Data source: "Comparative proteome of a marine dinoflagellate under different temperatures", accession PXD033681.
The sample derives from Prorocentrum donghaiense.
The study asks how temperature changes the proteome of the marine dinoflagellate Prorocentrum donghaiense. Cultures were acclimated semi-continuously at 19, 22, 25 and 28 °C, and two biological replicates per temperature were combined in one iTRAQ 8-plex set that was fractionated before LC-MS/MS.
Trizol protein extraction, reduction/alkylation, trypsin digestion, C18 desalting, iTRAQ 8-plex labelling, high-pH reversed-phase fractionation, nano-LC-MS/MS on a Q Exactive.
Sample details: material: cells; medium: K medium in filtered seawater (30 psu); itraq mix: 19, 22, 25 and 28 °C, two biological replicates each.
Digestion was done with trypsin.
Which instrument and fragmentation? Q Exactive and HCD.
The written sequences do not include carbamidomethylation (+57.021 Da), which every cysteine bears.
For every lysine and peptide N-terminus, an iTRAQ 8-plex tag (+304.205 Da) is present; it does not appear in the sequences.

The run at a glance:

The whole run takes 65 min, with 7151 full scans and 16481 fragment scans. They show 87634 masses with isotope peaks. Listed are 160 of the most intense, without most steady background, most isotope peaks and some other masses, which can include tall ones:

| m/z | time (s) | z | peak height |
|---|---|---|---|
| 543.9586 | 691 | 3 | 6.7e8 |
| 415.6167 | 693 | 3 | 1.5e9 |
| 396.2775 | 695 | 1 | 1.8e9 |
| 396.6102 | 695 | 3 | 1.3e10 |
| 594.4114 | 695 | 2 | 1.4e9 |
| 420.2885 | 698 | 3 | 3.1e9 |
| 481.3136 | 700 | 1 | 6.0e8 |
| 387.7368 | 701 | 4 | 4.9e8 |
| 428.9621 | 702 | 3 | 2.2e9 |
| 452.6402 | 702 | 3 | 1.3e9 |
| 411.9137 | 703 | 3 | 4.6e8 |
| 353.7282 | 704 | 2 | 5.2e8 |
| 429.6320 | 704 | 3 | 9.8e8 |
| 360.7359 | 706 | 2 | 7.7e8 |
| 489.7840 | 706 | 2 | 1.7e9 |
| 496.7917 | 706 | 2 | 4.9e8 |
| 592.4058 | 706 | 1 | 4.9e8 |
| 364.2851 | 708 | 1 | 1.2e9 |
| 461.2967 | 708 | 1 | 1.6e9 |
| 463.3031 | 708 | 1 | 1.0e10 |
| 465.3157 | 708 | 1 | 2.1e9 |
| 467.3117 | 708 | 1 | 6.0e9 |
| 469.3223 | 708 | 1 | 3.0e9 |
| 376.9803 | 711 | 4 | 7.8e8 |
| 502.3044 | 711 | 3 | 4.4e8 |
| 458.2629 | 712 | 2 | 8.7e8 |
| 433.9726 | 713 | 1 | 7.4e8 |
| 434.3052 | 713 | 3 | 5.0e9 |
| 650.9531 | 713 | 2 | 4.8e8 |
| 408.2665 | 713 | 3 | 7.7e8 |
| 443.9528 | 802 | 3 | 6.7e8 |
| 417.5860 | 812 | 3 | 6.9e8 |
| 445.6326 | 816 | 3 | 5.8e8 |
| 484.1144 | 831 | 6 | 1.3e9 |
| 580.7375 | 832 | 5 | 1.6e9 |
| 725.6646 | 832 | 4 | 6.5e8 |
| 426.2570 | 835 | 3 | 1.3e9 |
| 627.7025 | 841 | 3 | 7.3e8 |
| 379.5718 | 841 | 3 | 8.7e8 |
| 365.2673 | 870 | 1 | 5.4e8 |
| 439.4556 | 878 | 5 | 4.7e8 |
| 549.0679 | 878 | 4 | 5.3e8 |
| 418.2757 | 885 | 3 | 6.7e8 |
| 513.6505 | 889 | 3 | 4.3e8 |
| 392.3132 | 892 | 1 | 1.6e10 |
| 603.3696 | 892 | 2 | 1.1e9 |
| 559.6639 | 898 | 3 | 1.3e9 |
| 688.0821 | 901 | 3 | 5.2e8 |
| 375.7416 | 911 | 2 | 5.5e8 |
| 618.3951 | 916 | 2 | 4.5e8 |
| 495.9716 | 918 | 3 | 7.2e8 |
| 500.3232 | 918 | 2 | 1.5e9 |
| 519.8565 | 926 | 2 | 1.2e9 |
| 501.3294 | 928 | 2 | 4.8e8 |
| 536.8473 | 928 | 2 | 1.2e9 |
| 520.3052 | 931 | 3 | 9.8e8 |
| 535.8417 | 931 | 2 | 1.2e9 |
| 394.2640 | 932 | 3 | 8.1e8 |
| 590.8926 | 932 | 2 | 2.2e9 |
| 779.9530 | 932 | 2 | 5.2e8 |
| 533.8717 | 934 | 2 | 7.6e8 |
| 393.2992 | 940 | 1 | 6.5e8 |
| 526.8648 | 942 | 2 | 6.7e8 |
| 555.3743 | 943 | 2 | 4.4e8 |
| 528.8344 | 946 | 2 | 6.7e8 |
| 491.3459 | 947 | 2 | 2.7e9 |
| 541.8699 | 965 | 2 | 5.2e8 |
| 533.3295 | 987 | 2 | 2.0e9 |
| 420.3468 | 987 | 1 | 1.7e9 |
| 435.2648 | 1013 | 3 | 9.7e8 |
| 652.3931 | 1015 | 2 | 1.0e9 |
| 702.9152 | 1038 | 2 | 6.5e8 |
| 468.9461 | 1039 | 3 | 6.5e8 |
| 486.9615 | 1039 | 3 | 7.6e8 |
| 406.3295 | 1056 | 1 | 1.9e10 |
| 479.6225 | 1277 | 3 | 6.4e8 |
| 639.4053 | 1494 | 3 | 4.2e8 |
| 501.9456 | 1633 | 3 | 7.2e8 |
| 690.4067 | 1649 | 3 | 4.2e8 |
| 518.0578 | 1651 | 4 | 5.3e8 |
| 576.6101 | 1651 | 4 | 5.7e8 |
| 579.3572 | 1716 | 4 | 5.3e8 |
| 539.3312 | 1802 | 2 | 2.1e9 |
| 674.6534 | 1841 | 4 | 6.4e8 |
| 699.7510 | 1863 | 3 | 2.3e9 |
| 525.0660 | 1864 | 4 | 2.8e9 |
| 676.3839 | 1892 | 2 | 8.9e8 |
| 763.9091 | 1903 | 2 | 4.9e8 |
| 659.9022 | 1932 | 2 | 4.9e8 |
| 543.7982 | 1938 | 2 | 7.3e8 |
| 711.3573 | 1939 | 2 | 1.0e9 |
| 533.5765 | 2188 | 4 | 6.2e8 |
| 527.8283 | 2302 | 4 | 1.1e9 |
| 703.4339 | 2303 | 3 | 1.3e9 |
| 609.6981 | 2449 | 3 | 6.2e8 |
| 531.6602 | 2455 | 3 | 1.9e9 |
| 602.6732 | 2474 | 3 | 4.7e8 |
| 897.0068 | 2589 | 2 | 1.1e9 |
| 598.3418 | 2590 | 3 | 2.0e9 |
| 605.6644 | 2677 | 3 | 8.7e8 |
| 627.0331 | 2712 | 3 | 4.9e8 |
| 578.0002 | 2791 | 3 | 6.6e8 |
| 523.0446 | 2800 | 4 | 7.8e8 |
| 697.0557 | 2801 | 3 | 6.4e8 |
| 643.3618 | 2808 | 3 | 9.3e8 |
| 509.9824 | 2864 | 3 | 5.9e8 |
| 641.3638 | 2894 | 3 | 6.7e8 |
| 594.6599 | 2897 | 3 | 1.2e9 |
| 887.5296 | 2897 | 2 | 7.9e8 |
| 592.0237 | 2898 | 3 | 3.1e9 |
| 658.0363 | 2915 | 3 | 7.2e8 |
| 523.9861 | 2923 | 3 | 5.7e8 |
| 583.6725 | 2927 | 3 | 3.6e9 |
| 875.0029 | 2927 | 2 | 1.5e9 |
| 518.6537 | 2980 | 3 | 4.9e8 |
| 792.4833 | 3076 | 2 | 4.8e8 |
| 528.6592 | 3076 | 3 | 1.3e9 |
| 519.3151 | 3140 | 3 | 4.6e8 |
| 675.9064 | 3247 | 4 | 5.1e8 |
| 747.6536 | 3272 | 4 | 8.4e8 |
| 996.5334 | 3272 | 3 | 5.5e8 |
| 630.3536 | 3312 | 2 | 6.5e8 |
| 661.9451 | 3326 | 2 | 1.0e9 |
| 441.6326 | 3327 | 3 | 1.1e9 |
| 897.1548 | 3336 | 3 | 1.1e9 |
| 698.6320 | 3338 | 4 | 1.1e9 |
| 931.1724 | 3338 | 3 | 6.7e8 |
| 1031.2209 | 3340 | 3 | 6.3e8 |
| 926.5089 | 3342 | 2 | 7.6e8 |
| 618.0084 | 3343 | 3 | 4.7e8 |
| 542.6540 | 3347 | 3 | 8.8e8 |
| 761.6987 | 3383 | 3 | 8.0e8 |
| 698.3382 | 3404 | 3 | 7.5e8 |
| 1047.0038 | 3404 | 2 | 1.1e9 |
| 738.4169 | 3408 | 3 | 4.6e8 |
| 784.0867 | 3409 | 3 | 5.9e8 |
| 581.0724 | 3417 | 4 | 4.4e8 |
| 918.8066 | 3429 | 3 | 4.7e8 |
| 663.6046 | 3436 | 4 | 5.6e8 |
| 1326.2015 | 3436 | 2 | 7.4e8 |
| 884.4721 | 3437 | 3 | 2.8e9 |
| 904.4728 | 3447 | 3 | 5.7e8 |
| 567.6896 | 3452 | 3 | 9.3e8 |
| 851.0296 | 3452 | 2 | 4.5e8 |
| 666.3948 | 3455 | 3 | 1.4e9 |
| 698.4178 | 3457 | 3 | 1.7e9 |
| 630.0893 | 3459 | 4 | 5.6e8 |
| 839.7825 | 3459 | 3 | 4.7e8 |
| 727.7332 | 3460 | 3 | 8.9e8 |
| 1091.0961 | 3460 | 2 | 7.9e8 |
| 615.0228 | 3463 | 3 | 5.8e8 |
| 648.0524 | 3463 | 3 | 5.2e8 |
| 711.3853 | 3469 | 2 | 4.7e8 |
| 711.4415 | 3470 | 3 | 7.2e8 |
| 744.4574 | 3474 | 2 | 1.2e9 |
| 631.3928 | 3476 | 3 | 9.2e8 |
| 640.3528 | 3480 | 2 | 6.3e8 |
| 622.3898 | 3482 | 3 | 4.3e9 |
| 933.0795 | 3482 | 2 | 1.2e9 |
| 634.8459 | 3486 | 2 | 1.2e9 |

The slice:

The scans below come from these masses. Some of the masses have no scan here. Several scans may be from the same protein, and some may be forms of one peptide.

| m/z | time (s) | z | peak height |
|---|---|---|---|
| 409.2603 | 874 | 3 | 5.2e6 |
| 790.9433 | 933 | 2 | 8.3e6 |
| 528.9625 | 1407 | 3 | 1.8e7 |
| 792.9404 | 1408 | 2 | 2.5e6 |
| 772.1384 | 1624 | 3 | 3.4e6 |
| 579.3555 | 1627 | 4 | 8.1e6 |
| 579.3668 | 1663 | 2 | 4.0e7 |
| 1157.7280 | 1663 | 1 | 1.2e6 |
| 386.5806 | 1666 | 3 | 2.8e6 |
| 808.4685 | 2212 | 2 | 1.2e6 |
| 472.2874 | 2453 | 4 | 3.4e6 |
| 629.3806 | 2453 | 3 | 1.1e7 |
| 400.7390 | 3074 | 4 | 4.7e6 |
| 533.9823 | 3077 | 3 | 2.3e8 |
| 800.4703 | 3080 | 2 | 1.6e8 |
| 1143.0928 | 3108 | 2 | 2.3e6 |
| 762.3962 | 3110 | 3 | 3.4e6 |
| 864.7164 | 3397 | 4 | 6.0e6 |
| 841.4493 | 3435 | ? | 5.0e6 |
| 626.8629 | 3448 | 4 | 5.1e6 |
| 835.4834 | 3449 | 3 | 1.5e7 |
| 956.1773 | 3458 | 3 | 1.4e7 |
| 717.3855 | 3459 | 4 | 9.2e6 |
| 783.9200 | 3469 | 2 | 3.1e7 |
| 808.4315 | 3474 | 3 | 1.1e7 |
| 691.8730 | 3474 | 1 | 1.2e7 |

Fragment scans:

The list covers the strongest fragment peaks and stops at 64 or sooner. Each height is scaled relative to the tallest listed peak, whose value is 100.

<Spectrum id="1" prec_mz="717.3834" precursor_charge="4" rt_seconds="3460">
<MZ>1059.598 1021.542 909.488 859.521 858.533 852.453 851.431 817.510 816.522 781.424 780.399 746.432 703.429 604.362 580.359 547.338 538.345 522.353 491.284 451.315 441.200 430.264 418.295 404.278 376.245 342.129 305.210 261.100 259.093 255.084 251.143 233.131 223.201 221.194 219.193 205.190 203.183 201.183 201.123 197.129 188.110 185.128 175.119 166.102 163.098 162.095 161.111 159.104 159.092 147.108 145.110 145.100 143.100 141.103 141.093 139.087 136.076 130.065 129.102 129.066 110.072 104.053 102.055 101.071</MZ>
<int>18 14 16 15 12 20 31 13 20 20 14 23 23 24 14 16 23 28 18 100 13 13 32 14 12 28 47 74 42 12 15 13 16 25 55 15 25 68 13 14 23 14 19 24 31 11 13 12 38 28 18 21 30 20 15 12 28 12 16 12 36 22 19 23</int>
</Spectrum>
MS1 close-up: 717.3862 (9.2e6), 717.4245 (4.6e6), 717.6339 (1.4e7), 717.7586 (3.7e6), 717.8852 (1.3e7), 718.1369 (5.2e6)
Labelled peaks: 102.055 -> imm. E, 104.053 -> imm. M, 159.092 -> imm. W, 305.210 -> whole tag, 342.129 -> internal PED, 451.315 -> y1, 491.284 -> b1, 580.359 -> y2, 780.399 -> b4, 781.424 -> y5, 851.431 -> b5, 852.453 -> y15++, 909.488 -> y7, 1021.542 -> b7
Possible identities: {"WMTGALGAAPEDVLAAVGAGSGEK": "probable"}
Source protein: Nitroreductase domain-containing protein (PCOR1329_LOCUS40167, A0ABN9TM71, Prorocentrum cordatum)

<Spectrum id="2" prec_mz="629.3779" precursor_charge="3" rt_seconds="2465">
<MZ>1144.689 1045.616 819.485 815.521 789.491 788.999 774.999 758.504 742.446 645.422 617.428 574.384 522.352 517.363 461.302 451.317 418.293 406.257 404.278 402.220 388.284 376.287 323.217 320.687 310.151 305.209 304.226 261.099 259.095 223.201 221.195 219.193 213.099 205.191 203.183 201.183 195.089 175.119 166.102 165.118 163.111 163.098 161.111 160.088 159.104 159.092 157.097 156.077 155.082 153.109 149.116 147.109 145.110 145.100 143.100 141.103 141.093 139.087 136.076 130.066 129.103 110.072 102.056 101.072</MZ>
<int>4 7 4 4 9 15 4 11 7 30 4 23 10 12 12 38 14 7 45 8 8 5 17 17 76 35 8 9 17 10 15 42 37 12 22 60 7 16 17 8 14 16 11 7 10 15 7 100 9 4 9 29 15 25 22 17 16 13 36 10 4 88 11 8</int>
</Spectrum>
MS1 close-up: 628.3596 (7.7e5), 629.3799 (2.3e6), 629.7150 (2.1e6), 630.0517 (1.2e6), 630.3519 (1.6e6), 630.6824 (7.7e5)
Labelled peaks: 102.056 -> imm. E, 110.072 -> imm. H, 156.077 -> y1, 195.089 -> y2-H2O, 213.099 -> y2, 305.209 -> whole tag, 310.151 -> y3, 376.287 -> a1, 404.278 -> b1, 517.363 -> b2, 574.384 -> b3, 617.428 -> a4, 645.422 -> b4, 742.446 -> y4, 758.504 -> b5, 788.999 -> b10++, 815.521 -> b6, 1045.616 -> b8, 1144.689 -> b9
Possible identities: {"VLGALGTEVKPGH": "secure"}
Source protein: Phosphoribulokinase, chloroplastic (PCOR1329_LOCUS14965, A0ABN9QVW8, Prorocentrum cordatum)

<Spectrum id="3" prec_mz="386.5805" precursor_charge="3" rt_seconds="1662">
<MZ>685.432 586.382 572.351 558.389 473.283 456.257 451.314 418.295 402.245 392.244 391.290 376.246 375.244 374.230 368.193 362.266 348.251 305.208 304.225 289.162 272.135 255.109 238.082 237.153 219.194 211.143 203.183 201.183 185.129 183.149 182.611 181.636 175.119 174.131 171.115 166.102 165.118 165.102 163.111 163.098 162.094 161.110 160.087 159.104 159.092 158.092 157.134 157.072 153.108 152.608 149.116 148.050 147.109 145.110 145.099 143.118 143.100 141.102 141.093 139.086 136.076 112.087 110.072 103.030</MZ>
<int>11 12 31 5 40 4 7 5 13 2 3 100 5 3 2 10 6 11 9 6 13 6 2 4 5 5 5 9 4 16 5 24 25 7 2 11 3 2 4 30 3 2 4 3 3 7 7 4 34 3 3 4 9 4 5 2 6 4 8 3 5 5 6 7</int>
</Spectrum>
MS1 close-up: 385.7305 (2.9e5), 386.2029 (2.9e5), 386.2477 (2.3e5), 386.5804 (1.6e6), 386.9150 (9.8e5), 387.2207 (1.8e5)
Labelled peaks: 112.087 -> imm. R-NH3, 157.134 -> internal AL-CO, 158.092 -> y1-NH3, 175.119 -> y1, 183.149 -> internal PL-CO, 185.129 -> internal AL, 211.143 -> internal PL, 272.135 -> y2-NH3, 289.162 -> y2, 348.251 -> a1, 376.246 -> b1, 402.245 -> y3, 456.257 -> y4-NH3, 473.283 -> y4, 558.389 -> a3, 572.351 -> y5, 586.382 -> b3, 685.432 -> y6
Possible identities: {"APLVALNR": "secure"}
Source protein: Dolichyl-diphosphooligosaccharide--protein glycosyltransferase 48 kDa subunit (PCOR1329_LOCUS73908, A0ABN9X6I2, Prorocentrum cordatum)

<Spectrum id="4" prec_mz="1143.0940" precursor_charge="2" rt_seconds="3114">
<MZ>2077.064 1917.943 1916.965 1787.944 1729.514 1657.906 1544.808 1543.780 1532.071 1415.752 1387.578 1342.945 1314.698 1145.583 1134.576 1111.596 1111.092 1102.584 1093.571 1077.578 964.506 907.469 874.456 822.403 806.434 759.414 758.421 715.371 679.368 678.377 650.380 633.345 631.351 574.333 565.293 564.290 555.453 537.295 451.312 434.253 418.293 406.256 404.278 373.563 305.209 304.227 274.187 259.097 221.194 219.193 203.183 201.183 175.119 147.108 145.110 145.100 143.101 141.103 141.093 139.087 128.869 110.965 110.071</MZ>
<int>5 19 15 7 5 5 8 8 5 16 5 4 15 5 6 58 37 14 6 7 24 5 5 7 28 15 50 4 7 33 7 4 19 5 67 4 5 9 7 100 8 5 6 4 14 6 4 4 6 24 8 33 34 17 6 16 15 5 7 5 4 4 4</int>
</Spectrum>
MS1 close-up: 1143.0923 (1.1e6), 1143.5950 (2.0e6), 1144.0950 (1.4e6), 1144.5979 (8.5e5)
Labelled peaks: 175.119 -> y1, 274.187 -> y2, 305.209 -> whole tag, 406.256 -> a1, 434.253 -> b1, 537.295 -> a2, 565.293 -> b2, 574.333 -> y5, 650.380 -> a3, 678.377 -> b3, 806.434 -> b4, 822.403 -> y7, 907.469 -> b5, 964.506 -> b6, 1077.578 -> b7, 1111.092 -> precursor-CH4SO++, 1111.596 -> precursor-CH4SO++ isotope, 1134.576 -> precursor-NH3++, 1314.698 -> y13-CH4SO
Possible identities: {"EMIQTGISAIDTM[Oxidation]NSVVR": "secure"}
Source protein: Vacuolar proton pump subunit B (PCOR1329_LOCUS85538, A0ABN9YG72, Prorocentrum cordatum)

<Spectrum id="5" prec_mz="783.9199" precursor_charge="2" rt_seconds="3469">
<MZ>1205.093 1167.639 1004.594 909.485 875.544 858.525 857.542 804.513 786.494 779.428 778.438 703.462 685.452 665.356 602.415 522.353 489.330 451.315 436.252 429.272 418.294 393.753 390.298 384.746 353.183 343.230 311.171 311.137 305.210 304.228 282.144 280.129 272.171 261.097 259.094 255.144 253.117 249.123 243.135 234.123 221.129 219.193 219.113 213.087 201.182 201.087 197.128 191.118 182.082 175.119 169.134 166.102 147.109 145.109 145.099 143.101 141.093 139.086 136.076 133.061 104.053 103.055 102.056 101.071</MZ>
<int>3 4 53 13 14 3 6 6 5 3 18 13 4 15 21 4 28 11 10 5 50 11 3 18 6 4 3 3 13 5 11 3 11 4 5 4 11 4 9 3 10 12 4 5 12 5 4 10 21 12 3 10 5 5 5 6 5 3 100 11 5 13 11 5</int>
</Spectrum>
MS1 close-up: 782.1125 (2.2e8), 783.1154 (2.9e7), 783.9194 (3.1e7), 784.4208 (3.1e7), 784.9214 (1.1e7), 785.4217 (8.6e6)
Labelled peaks: 102.056 -> imm. E, 136.076 -> imm. Y, 182.082 -> y1, 191.118 -> internal FA-CO, 201.087 -> internal AE, 219.113 -> internal FA, 253.117 -> y2, 305.210 -> whole tag, 311.137 -> internal YF, 390.298 -> a1, 418.294 -> b1, 489.330 -> b2, 602.415 -> b3, 685.452 -> b4-H2O, 703.462 -> b4, 786.494 -> b5-H2O, 804.513 -> b5, 857.542 -> b6-H2O, 875.544 -> b6, 1004.594 -> b7, 1167.639 -> b8
Possible identities: {"LALTTAEYFAY": "secure"}
Source protein: Vacuolar proton pump subunit B (PCOR1329_LOCUS85538, A0ABN9YG72, Prorocentrum cordatum)

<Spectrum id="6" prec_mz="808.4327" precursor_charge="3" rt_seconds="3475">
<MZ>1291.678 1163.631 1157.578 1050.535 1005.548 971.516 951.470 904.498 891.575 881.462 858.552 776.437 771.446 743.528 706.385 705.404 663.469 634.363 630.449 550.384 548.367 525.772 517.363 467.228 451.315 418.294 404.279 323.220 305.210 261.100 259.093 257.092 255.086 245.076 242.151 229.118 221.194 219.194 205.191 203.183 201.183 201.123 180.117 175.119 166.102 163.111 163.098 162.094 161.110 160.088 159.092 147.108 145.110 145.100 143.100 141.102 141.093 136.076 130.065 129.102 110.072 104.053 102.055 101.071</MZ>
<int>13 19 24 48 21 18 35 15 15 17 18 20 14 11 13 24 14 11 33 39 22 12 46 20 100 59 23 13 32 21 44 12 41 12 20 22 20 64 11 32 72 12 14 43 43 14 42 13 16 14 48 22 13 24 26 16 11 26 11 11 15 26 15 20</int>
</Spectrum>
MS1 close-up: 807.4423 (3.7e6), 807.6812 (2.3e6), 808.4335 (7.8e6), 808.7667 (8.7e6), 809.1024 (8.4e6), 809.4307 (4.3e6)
Labelled peaks: 101.071 -> imm. Q, 102.055 -> imm. E, 104.053 -> imm. M, 175.119 -> y1, 305.210 -> whole tag, 418.294 -> b1, 517.363 -> b2, 630.449 -> b3, 634.363 -> y5, 705.404 -> y6, 743.528 -> b4, 776.437 -> y7, 858.552 -> b5, 904.498 -> y8, 1005.548 -> y9
Possible identities: {"LVILDEADNMTQAAQFALR": "secure"}
Source protein: AAA+ ATPase domain-containing protein (PCOR1329_LOCUS17130, A0ABN9R6F1, Prorocentrum cordatum)

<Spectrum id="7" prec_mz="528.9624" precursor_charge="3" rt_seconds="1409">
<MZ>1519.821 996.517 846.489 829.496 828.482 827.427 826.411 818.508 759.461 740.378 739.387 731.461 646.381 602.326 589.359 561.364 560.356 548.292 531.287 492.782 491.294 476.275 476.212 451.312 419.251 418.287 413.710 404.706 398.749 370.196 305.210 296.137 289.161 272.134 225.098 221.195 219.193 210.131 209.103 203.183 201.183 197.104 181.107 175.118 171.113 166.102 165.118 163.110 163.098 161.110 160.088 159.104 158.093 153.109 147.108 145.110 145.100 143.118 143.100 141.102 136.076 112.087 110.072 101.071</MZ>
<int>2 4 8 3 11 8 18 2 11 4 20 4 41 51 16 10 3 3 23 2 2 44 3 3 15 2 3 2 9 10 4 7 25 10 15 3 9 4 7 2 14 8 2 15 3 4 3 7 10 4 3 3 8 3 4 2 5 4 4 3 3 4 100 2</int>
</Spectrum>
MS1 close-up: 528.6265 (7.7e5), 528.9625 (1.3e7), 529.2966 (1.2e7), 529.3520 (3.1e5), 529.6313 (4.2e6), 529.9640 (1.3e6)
Labelled peaks: 110.072 -> imm. H, 112.087 -> imm. R-NH3, 143.118 -> internal GL-CO, 158.093 -> y1-NH3, 171.113 -> internal GL, 175.118 -> y1, 181.107 -> internal HA-CO, 197.104 -> internal SH-CO, 209.103 -> internal HA, 225.098 -> internal SH, 272.134 -> y2-NH3, 289.161 -> y2, 296.137 -> internal SHA, 305.210 -> whole tag, 370.196 -> y6++, 404.706 -> y7-H2O++, 413.710 -> y7++, 419.251 -> b1, 476.275 -> b2, 531.287 -> y4, 561.364 -> a3, 589.359 -> b3, 602.326 -> y5, 646.381 -> b4, 739.387 -> y6, 759.461 -> b5, 826.411 -> y7, 828.482 -> b6-H2O, 846.489 -> b6, 996.517 -> y9
Possible identities: {"NGLGLSHALENR": "secure"}
Source protein: argininosuccinate synthase (PCOR1329_LOCUS53899, A0ABN9V2U3, Prorocentrum cordatum)

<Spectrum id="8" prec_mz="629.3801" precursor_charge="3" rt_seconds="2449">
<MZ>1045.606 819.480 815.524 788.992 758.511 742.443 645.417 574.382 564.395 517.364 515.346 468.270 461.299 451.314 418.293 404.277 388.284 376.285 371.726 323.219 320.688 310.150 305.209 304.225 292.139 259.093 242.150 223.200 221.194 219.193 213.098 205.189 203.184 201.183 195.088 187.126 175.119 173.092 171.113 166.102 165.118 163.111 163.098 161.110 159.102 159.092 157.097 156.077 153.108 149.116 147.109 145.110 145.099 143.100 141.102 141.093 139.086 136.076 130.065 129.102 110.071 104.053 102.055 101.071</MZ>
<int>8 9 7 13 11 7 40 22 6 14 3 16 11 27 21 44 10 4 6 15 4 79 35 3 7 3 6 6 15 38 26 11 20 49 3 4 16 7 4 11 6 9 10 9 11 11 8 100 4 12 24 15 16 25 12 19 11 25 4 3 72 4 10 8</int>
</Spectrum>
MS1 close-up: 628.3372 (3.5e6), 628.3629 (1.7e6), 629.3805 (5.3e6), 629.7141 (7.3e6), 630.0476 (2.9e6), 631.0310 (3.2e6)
Same precursor as scan 2 and at about the same time. Recurring here: scan 2's b5, b6, b8, b10++, y1, y2, y3 and y4.
Labelled peaks: 102.055 -> imm. E, 110.071 -> imm. H, 156.077 -> y1, 171.113 -> internal LG, 195.088 -> y2-H2O, 213.098 -> y2, 242.150 -> internal LGA, 292.139 -> y3-H2O, 305.209 -> whole tag, 310.150 -> y3, 371.726 -> y4++, 376.285 -> a1, 404.277 -> b1, 517.364 -> b2, 574.382 -> b3, 645.417 -> b4, 742.443 -> y4, 758.511 -> b5, 788.992 -> b10++, 815.524 -> b6, 1045.606 -> b8
Possible identities: {"VLGALGTEVKPGH": "secure"}
Source protein: Phosphoribulokinase, chloroplastic (PCOR1329_LOCUS14965, A0ABN9QVW8, Prorocentrum cordatum)

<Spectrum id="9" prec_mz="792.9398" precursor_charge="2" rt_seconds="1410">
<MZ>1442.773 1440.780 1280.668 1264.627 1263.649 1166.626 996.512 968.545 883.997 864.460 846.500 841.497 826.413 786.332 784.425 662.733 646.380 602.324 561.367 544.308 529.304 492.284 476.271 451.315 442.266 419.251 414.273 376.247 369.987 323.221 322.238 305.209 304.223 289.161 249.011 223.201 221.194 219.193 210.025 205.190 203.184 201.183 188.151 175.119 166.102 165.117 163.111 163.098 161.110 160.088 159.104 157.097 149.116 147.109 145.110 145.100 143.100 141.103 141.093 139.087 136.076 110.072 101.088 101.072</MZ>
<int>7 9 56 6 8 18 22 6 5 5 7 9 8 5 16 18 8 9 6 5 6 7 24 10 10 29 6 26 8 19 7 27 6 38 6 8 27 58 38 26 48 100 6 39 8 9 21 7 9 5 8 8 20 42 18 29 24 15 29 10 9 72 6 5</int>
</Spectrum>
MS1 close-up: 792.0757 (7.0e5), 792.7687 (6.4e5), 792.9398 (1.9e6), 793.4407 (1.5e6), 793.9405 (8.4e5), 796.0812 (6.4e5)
Same neutral mass as scan 7, in a different charge state and at about the same time. The peaks in common include scan 7's b2, b4, b6, y1, y2, y5, y7 and y9.
Labelled peaks: 110.072 -> imm. H, 175.119 -> y1, 289.161 -> y2, 419.251 -> b1, 476.271 -> b2, 492.284 -> b7++, 561.367 -> a3, 602.324 -> y5, 646.380 -> b4, 784.425 -> precursor-NH3++, 826.413 -> y7, 846.500 -> b6, 996.512 -> y9, 1166.626 -> y11
Possible identities: {"NGLGLSHALENR": "secure"}
Source protein: argininosuccinate synthase (PCOR1329_LOCUS53899, A0ABN9V2U3, Prorocentrum cordatum)

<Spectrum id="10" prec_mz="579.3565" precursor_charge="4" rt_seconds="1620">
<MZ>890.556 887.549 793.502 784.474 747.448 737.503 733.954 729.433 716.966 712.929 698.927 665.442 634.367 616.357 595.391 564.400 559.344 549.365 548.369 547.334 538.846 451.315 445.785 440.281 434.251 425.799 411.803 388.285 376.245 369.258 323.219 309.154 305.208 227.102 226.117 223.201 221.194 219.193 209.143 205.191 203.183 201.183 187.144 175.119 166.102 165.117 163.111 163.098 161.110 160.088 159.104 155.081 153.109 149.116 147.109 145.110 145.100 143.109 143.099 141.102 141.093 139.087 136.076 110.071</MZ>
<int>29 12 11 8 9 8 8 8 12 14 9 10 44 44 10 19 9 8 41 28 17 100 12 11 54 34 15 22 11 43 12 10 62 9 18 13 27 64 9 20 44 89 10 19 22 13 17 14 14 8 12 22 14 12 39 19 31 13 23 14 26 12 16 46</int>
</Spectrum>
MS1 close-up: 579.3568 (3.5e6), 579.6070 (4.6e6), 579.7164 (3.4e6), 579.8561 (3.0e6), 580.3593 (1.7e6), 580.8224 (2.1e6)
Labelled peaks: 226.117 -> internal PGA, 305.208 -> whole tag, 434.251 -> b1, 445.785 -> y6++, 451.315 -> y1, 547.334 -> b2, 564.400 -> y2, 616.357 -> b3-H2O, 634.367 -> b3, 665.442 -> y3, 712.929 -> b8++, 729.433 -> b4-H2O, 733.954 -> y9++, 747.448 -> b4, 784.474 -> y10++, 793.502 -> y5, 890.556 -> y6
Possible identities: {"ELSLTGSKPGATIK": "secure"}
Source protein: a variant or close relative of Phosphoribulokinase, chloroplastic (PCOR1329_LOCUS14965, A0ABN9QVW8, Prorocentrum cordatum)

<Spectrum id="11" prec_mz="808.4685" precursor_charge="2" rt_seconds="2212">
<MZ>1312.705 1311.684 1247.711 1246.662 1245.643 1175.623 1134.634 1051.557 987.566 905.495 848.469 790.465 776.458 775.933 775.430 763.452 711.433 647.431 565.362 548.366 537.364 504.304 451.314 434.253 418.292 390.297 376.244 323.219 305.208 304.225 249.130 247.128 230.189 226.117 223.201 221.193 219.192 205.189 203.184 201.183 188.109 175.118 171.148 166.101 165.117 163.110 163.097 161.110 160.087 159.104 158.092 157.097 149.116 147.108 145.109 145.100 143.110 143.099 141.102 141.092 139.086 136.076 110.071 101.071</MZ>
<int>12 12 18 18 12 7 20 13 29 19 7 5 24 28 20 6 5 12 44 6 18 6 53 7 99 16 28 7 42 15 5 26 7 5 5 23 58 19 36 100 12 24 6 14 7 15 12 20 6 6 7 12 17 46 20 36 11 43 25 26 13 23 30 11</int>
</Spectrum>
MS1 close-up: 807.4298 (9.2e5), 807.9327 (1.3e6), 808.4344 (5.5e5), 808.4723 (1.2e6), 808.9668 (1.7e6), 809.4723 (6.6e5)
Labelled peaks: 101.071 -> imm. Q, 305.208 -> whole tag, 390.297 -> a1, 418.292 -> b1, 451.314 -> y1, 537.364 -> a2, 565.362 -> b2, 647.431 -> y3-CH4SO, 711.433 -> y3, 790.465 -> b4, 905.495 -> b5, 987.566 -> y6-CH4SO, 1051.557 -> y6, 1134.634 -> y7-CH4SO
Possible identities: {"IFPQDM[Oxidation]LK": "probable"}
Source protein: Vacuolar proton pump subunit B (PCOR1329_LOCUS85538, A0ABN9YG72, Prorocentrum cordatum)

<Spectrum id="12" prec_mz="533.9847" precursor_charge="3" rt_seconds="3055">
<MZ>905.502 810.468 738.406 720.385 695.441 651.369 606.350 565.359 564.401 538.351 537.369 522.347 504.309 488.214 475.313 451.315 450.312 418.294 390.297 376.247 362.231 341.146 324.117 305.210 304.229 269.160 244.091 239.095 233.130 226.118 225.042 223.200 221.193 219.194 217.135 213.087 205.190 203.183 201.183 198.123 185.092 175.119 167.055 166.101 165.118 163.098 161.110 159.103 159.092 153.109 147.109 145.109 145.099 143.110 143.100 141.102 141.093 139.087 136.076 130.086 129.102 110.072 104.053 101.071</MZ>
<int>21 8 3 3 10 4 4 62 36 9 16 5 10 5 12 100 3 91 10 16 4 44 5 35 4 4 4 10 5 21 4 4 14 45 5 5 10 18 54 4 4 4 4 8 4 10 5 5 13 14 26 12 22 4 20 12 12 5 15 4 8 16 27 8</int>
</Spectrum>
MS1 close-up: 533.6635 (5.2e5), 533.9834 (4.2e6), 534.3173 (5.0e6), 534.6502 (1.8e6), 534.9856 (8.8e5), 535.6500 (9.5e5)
Against scan 11, this peptide measures about 15.99 Da lighter. Shared peaks include scan 11's b1, b2, b5 and y1. Shifted by that mass: scan 11's y3 to 695.441.
Labelled peaks: 101.071 -> imm. Q, 104.053 -> imm. M, 305.210 -> whole tag, 341.146 -> internal PQD, 390.297 -> a1, 418.294 -> b1, 451.315 -> y1, 488.214 -> internal FPQD, 537.369 -> a2, 564.401 -> y2, 565.359 -> b2, 695.441 -> y3, 810.468 -> y4, 905.502 -> b5
Possible identities: {"IFPQDMLK": "secure"}
Source protein: Vacuolar proton pump subunit B (PCOR1329_LOCUS85538, A0ABN9YG72, Prorocentrum cordatum)

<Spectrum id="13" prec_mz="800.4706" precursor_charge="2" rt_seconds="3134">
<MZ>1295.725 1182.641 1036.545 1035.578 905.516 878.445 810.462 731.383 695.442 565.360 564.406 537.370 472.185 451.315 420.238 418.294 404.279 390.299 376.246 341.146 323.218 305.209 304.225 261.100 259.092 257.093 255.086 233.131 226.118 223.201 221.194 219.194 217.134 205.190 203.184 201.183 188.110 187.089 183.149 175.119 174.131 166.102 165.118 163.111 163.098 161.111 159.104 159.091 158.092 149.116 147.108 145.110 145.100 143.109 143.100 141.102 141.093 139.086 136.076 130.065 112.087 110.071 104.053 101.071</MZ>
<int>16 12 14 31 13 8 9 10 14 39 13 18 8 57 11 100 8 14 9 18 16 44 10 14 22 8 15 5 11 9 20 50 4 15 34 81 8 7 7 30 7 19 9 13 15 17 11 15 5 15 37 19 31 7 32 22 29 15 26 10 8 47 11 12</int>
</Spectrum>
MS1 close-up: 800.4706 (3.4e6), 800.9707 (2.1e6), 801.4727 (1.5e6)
The same neutral mass as scan 12, in a different charge state. The peaks in common include that scan's b1, b2, b5, y1, y2, y3 and y4.
Labelled peaks: 101.071 -> imm. Q, 104.053 -> imm. M, 305.209 -> whole tag, 341.146 -> internal PQD, 390.299 -> a1, 418.294 -> b1, 451.315 -> y1, 472.185 -> internal PQDM, 537.370 -> a2, 564.406 -> y2, 565.360 -> b2, 695.442 -> y3, 810.462 -> y4, 905.516 -> b5, 1035.578 -> y6, 1036.545 -> b6, 1182.641 -> y7
Possible identities: {"IFPQDMLK": "secure"}
Source protein: Vacuolar proton pump subunit B (PCOR1329_LOCUS85538, A0ABN9YG72, Prorocentrum cordatum)

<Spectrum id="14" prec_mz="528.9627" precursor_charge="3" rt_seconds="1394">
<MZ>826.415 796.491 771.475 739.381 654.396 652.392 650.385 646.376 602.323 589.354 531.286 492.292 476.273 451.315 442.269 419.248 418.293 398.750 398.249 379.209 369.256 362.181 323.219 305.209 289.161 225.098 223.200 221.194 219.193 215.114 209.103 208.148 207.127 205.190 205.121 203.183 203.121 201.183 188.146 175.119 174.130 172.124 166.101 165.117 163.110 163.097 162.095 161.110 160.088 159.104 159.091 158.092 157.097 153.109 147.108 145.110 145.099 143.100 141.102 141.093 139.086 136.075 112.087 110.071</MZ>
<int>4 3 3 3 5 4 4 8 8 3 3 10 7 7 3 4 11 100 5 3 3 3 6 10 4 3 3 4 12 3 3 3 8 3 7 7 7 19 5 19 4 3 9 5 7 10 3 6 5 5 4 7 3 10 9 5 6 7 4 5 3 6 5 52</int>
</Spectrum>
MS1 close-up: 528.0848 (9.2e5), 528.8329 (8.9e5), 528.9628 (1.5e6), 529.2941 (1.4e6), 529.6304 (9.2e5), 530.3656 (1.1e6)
Same precursor as scan 7 and at about the same time. Recurring here: that scan's b3, b4, y1, y2, y4, y5, y6 and y7.
Labelled peaks: 110.071 -> imm. H, 112.087 -> imm. R-NH3, 158.092 -> y1-NH3, 175.119 -> y1, 289.161 -> y2, 305.209 -> whole tag, 419.248 -> b1, 476.273 -> b2, 531.286 -> y4, 589.354 -> b3, 602.323 -> y5, 646.376 -> b4, 739.381 -> y6, 826.415 -> y7
Possible identities: {"NGLGLSHALENR": "secure"}
Source protein: argininosuccinate synthase (PCOR1329_LOCUS53899, A0ABN9V2U3, Prorocentrum cordatum)

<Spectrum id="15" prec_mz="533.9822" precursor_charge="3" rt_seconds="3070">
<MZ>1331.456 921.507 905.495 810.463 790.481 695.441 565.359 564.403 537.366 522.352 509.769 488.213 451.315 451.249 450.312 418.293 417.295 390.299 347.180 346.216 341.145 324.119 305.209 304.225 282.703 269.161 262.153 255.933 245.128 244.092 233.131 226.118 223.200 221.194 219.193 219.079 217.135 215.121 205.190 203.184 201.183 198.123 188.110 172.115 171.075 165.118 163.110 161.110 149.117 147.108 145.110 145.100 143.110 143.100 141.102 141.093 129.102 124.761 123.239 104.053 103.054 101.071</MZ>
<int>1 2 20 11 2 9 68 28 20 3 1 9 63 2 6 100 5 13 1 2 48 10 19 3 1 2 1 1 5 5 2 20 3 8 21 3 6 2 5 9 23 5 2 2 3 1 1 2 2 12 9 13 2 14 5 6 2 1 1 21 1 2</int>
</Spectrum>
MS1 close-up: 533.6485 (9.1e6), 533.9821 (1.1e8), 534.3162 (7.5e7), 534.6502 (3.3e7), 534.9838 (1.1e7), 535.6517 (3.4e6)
The same neutral mass as scan 13, at another charge. Shared peaks include scan 13's b1, b2, y1, y2, y3 and y4.
Labelled peaks: 101.071 -> imm. Q, 104.053 -> imm. M, 198.123 -> internal PQ-CO, 226.118 -> internal PQ, 244.092 -> internal QD, 245.128 -> internal FP, 282.703 -> y2++, 305.209 -> whole tag, 341.145 -> internal PQD, 390.299 -> a1, 418.293 -> b1, 451.315 -> y1, 488.213 -> internal FPQD, 537.366 -> a2, 564.403 -> y2, 565.359 -> b2, 695.441 -> y3, 790.481 -> b4, 810.463 -> y4, 905.495 -> b5, 921.507 -> y5-NH3
Possible identities: {"IFPQDMLK": "secure"}
Source protein: Vacuolar proton pump subunit B (PCOR1329_LOCUS85538, A0ABN9YG72, Prorocentrum cordatum)

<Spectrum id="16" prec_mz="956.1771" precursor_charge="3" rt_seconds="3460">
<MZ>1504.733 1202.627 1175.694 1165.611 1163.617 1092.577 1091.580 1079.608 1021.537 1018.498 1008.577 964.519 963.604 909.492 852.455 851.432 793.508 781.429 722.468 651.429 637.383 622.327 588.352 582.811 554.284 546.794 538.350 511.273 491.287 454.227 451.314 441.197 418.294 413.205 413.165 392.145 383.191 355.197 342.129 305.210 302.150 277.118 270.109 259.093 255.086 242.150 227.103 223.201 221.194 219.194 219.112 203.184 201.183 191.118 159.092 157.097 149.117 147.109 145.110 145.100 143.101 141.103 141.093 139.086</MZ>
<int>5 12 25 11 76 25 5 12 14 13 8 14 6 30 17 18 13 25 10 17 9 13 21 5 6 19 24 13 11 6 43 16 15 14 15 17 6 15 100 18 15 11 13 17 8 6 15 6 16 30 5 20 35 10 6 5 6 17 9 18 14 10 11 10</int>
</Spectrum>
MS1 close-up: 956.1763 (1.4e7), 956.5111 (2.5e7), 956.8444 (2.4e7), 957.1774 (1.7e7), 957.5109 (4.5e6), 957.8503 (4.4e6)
The same neutral mass as scan 1, at another charge and at about the same time. Recurring here: that scan's b1, b5, b7, y1, y5, y7 and y15++.
Labelled peaks: 159.092 -> imm. W, 242.150 -> internal GAL, 305.210 -> whole tag, 342.129 -> internal PED, 413.165 -> internal APED, 441.197 -> internal PEDV, 451.314 -> y1, 491.287 -> b1, 622.327 -> b2, 637.383 -> y3, 781.429 -> y5, 851.432 -> b5, 852.455 -> y15++, 909.492 -> y7, 964.519 -> b6, 1008.577 -> y8, 1021.537 -> b7, 1079.608 -> y9, 1092.577 -> b8, 1163.617 -> b9, 1504.733 -> b12
Possible identities: {"WMTGALGAAPEDVLAAVGAGSGEK": "secure"}
Source protein: Nitroreductase domain-containing protein (PCOR1329_LOCUS40167, A0ABN9TM71, Prorocentrum cordatum)

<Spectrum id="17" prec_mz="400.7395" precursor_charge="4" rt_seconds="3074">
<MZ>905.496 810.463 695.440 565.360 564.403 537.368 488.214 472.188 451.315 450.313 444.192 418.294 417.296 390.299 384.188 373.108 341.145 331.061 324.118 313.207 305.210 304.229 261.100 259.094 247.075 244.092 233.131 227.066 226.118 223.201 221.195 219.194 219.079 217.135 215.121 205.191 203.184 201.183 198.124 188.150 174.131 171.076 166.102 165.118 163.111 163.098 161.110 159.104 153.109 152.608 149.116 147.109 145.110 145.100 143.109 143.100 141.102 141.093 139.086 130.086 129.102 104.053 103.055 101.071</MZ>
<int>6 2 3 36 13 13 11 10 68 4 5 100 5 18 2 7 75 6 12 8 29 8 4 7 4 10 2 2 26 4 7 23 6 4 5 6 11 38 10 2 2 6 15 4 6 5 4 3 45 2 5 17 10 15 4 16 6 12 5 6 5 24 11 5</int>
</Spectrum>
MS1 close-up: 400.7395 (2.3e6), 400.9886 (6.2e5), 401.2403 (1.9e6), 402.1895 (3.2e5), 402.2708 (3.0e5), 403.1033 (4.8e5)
Same neutral mass as scan 13, in a different charge state. Recurring here: scan 13's b1, b2, b5, y1, y2, y3 and y4.
Labelled peaks: 101.071 -> imm. Q, 104.053 -> imm. M, 305.210 -> whole tag, 341.145 -> internal PQD, 390.299 -> a1, 418.294 -> b1, 451.315 -> y1, 488.214 -> internal QDML, 537.368 -> a2, 564.403 -> y2, 565.360 -> b2, 695.440 -> y3, 810.463 -> y4, 905.496 -> b5
Possible identities: {"IFPQDMLK": "secure"}
Source protein: Vacuolar proton pump subunit B (PCOR1329_LOCUS85538, A0ABN9YG72, Prorocentrum cordatum)

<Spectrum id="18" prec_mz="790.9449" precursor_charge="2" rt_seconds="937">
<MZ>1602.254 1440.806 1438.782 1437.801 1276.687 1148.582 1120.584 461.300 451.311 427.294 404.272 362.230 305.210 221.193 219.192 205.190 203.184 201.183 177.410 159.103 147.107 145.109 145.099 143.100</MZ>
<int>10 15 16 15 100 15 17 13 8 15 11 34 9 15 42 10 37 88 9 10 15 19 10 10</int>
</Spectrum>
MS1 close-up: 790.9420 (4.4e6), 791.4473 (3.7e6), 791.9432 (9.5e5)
Labelled peaks: no ion series assigned
Possible identities: unassigned

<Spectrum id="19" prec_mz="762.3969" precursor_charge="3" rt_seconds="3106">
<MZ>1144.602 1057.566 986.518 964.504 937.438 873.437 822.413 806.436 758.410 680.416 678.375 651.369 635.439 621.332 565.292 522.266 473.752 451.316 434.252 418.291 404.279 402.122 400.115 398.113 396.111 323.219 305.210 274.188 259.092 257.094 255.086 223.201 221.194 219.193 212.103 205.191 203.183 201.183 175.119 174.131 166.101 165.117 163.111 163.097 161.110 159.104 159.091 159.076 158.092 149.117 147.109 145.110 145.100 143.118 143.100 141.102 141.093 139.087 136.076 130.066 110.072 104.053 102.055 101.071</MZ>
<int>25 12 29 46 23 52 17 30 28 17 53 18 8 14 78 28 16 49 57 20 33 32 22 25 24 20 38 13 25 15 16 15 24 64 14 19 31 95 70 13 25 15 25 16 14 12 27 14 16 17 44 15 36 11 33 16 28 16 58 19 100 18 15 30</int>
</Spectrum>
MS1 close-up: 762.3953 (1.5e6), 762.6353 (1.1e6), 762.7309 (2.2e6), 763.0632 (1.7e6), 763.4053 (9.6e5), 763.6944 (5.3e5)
The same neutral mass as scan 4, at another charge and at about the same time. The peaks in common include scan 4's b1, b2, b3, b4, b6, y1, y2 and y7.
Labelled peaks: 101.071 -> imm. Q, 102.055 -> imm. E, 104.053 -> imm. M, 158.092 -> y1-NH3, 175.119 -> y1, 274.188 -> y2, 305.210 -> whole tag, 434.252 -> b1, 565.292 -> b2, 678.375 -> b3, 758.410 -> y7-CH4SO, 806.436 -> b4, 822.413 -> y7, 873.437 -> y8-CH4SO, 937.438 -> y8, 964.504 -> b6, 986.518 -> y9-CH4SO, 1057.566 -> y10-CH4SO
Possible identities: {"EMIQTGISAIDTM[Oxidation]NSVVR": "secure"}
Source protein: Vacuolar proton pump subunit B (PCOR1329_LOCUS85538, A0ABN9YG72, Prorocentrum cordatum)

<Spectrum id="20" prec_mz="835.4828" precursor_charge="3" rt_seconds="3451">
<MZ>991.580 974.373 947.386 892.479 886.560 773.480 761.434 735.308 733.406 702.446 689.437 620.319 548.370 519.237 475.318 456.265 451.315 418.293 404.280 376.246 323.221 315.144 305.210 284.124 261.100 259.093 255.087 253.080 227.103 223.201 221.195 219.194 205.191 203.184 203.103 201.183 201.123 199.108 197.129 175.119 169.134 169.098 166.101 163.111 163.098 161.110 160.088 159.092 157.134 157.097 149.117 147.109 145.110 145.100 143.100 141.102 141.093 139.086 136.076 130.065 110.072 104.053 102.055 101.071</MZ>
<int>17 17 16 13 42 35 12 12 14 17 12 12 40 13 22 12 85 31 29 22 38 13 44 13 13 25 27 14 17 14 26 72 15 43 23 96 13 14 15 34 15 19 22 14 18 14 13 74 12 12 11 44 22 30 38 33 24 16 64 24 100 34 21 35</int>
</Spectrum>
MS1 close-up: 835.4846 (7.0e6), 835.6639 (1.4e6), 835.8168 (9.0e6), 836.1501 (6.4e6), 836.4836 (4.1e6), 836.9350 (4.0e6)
Labelled peaks: 101.071 -> imm. Q, 102.055 -> imm. E, 159.092 -> imm. W, 305.210 -> whole tag, 404.280 -> b1, 451.315 -> y1, 475.318 -> b2, 702.446 -> b4, 773.480 -> b5, 886.560 -> b6, 991.580 -> y7
Possible identities: {"VAINAIWQLAEPADGTVK": "probable"}
Source protein: argininosuccinate synthase (PCOR1329_LOCUS53899, A0ABN9V2U3, Prorocentrum cordatum)

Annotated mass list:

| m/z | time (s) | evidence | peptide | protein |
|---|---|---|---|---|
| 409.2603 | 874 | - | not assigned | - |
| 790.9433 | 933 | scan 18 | not assigned | - |
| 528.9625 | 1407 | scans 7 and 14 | NGLGLSHALENR | argininosuccinate synthase (A0ABN9V2U3) |
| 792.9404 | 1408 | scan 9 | NGLGLSHALENR | argininosuccinate synthase (A0ABN9V2U3) |
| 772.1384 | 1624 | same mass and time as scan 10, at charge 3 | ELSLTGSKPGATIK | a variant or close relative of Phosphoribulokinase, chloroplastic (A0ABN9QVW8) |
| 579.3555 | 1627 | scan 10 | ELSLTGSKPGATIK | a variant or close relative of Phosphoribulokinase, chloroplastic (A0ABN9QVW8) |
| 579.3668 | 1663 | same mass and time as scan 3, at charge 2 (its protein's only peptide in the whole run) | APLVALNR | Dolichyl-diphosphooligosaccharide--protein glycosyltransferase 48 kDa subunit (A0ABN9X6I2) (rests on one peptide) |
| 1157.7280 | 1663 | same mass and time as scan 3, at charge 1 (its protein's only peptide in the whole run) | APLVALNR | Dolichyl-diphosphooligosaccharide--protein glycosyltransferase 48 kDa subunit (A0ABN9X6I2) (rests on one peptide) |
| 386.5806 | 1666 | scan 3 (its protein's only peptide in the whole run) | APLVALNR | Dolichyl-diphosphooligosaccharide--protein glycosyltransferase 48 kDa subunit (A0ABN9X6I2) (rests on one peptide) |
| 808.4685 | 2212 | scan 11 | IFPQDM[Oxidation]LK | Vacuolar proton pump subunit B (A0ABN9YG72) |
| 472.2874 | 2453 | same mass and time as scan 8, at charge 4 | VLGALGTEVKPGH | Phosphoribulokinase, chloroplastic (A0ABN9QVW8) |
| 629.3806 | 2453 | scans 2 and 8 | VLGALGTEVKPGH | Phosphoribulokinase, chloroplastic (A0ABN9QVW8) |
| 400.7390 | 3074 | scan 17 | IFPQDMLK | Vacuolar proton pump subunit B (A0ABN9YG72) |
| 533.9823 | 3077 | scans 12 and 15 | IFPQDMLK | Vacuolar proton pump subunit B (A0ABN9YG72) |
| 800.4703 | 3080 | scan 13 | IFPQDMLK | Vacuolar proton pump subunit B (A0ABN9YG72) |
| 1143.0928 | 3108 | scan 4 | EMIQTGISAIDTM[Oxidation]NSVVR | Vacuolar proton pump subunit B (A0ABN9YG72) |
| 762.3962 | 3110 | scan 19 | EMIQTGISAIDTM[Oxidation]NSVVR | Vacuolar proton pump subunit B (A0ABN9YG72) |
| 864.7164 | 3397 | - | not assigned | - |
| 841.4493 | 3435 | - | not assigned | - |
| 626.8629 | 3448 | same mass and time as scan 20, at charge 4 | VAINAIWQLAEPADGTVK | argininosuccinate synthase (A0ABN9V2U3) |
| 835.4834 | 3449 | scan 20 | VAINAIWQLAEPADGTVK | argininosuccinate synthase (A0ABN9V2U3) |
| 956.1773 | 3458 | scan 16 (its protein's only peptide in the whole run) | WMTGALGAAPEDVLAAVGAGSGEK | Nitroreductase domain-containing protein (A0ABN9TM71) (rests on one peptide) |
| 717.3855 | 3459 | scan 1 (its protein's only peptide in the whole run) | WMTGALGAAPEDVLAAVGAGSGEK | Nitroreductase domain-containing protein (A0ABN9TM71) (rests on one peptide) |
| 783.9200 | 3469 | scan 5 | LALTTAEYFAY | Vacuolar proton pump subunit B (A0ABN9YG72) |
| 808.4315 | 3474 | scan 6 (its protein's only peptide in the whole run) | LVILDEADNMTQAAQFALR | AAA+ ATPase domain-containing protein (A0ABN9R6F1) (rests on one peptide) |
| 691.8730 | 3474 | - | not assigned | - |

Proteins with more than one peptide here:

- Scans 2, 8 and 10: 2 peptides of Phosphoribulokinase, chloroplastic (PCOR1329_LOCUS14965, A0ABN9QVW8, Prorocentrum cordatum) or of its close relatives.
- Scans 4, 5, 11, 12, 13, 15, 17 and 19: 3 peptides of Vacuolar proton pump subunit B (PCOR1329_LOCUS85538, A0ABN9YG72, Prorocentrum cordatum). These scans cover residues 143-160, 251-261 and 460-467 of its 493 residues.
- Scans 7, 9, 14 and 20: 2 peptides of argininosuccinate synthase (PCOR1329_LOCUS53899, A0ABN9V2U3, Prorocentrum cordatum). These scans cover residues 306-317 and 378-395 of its 467 residues.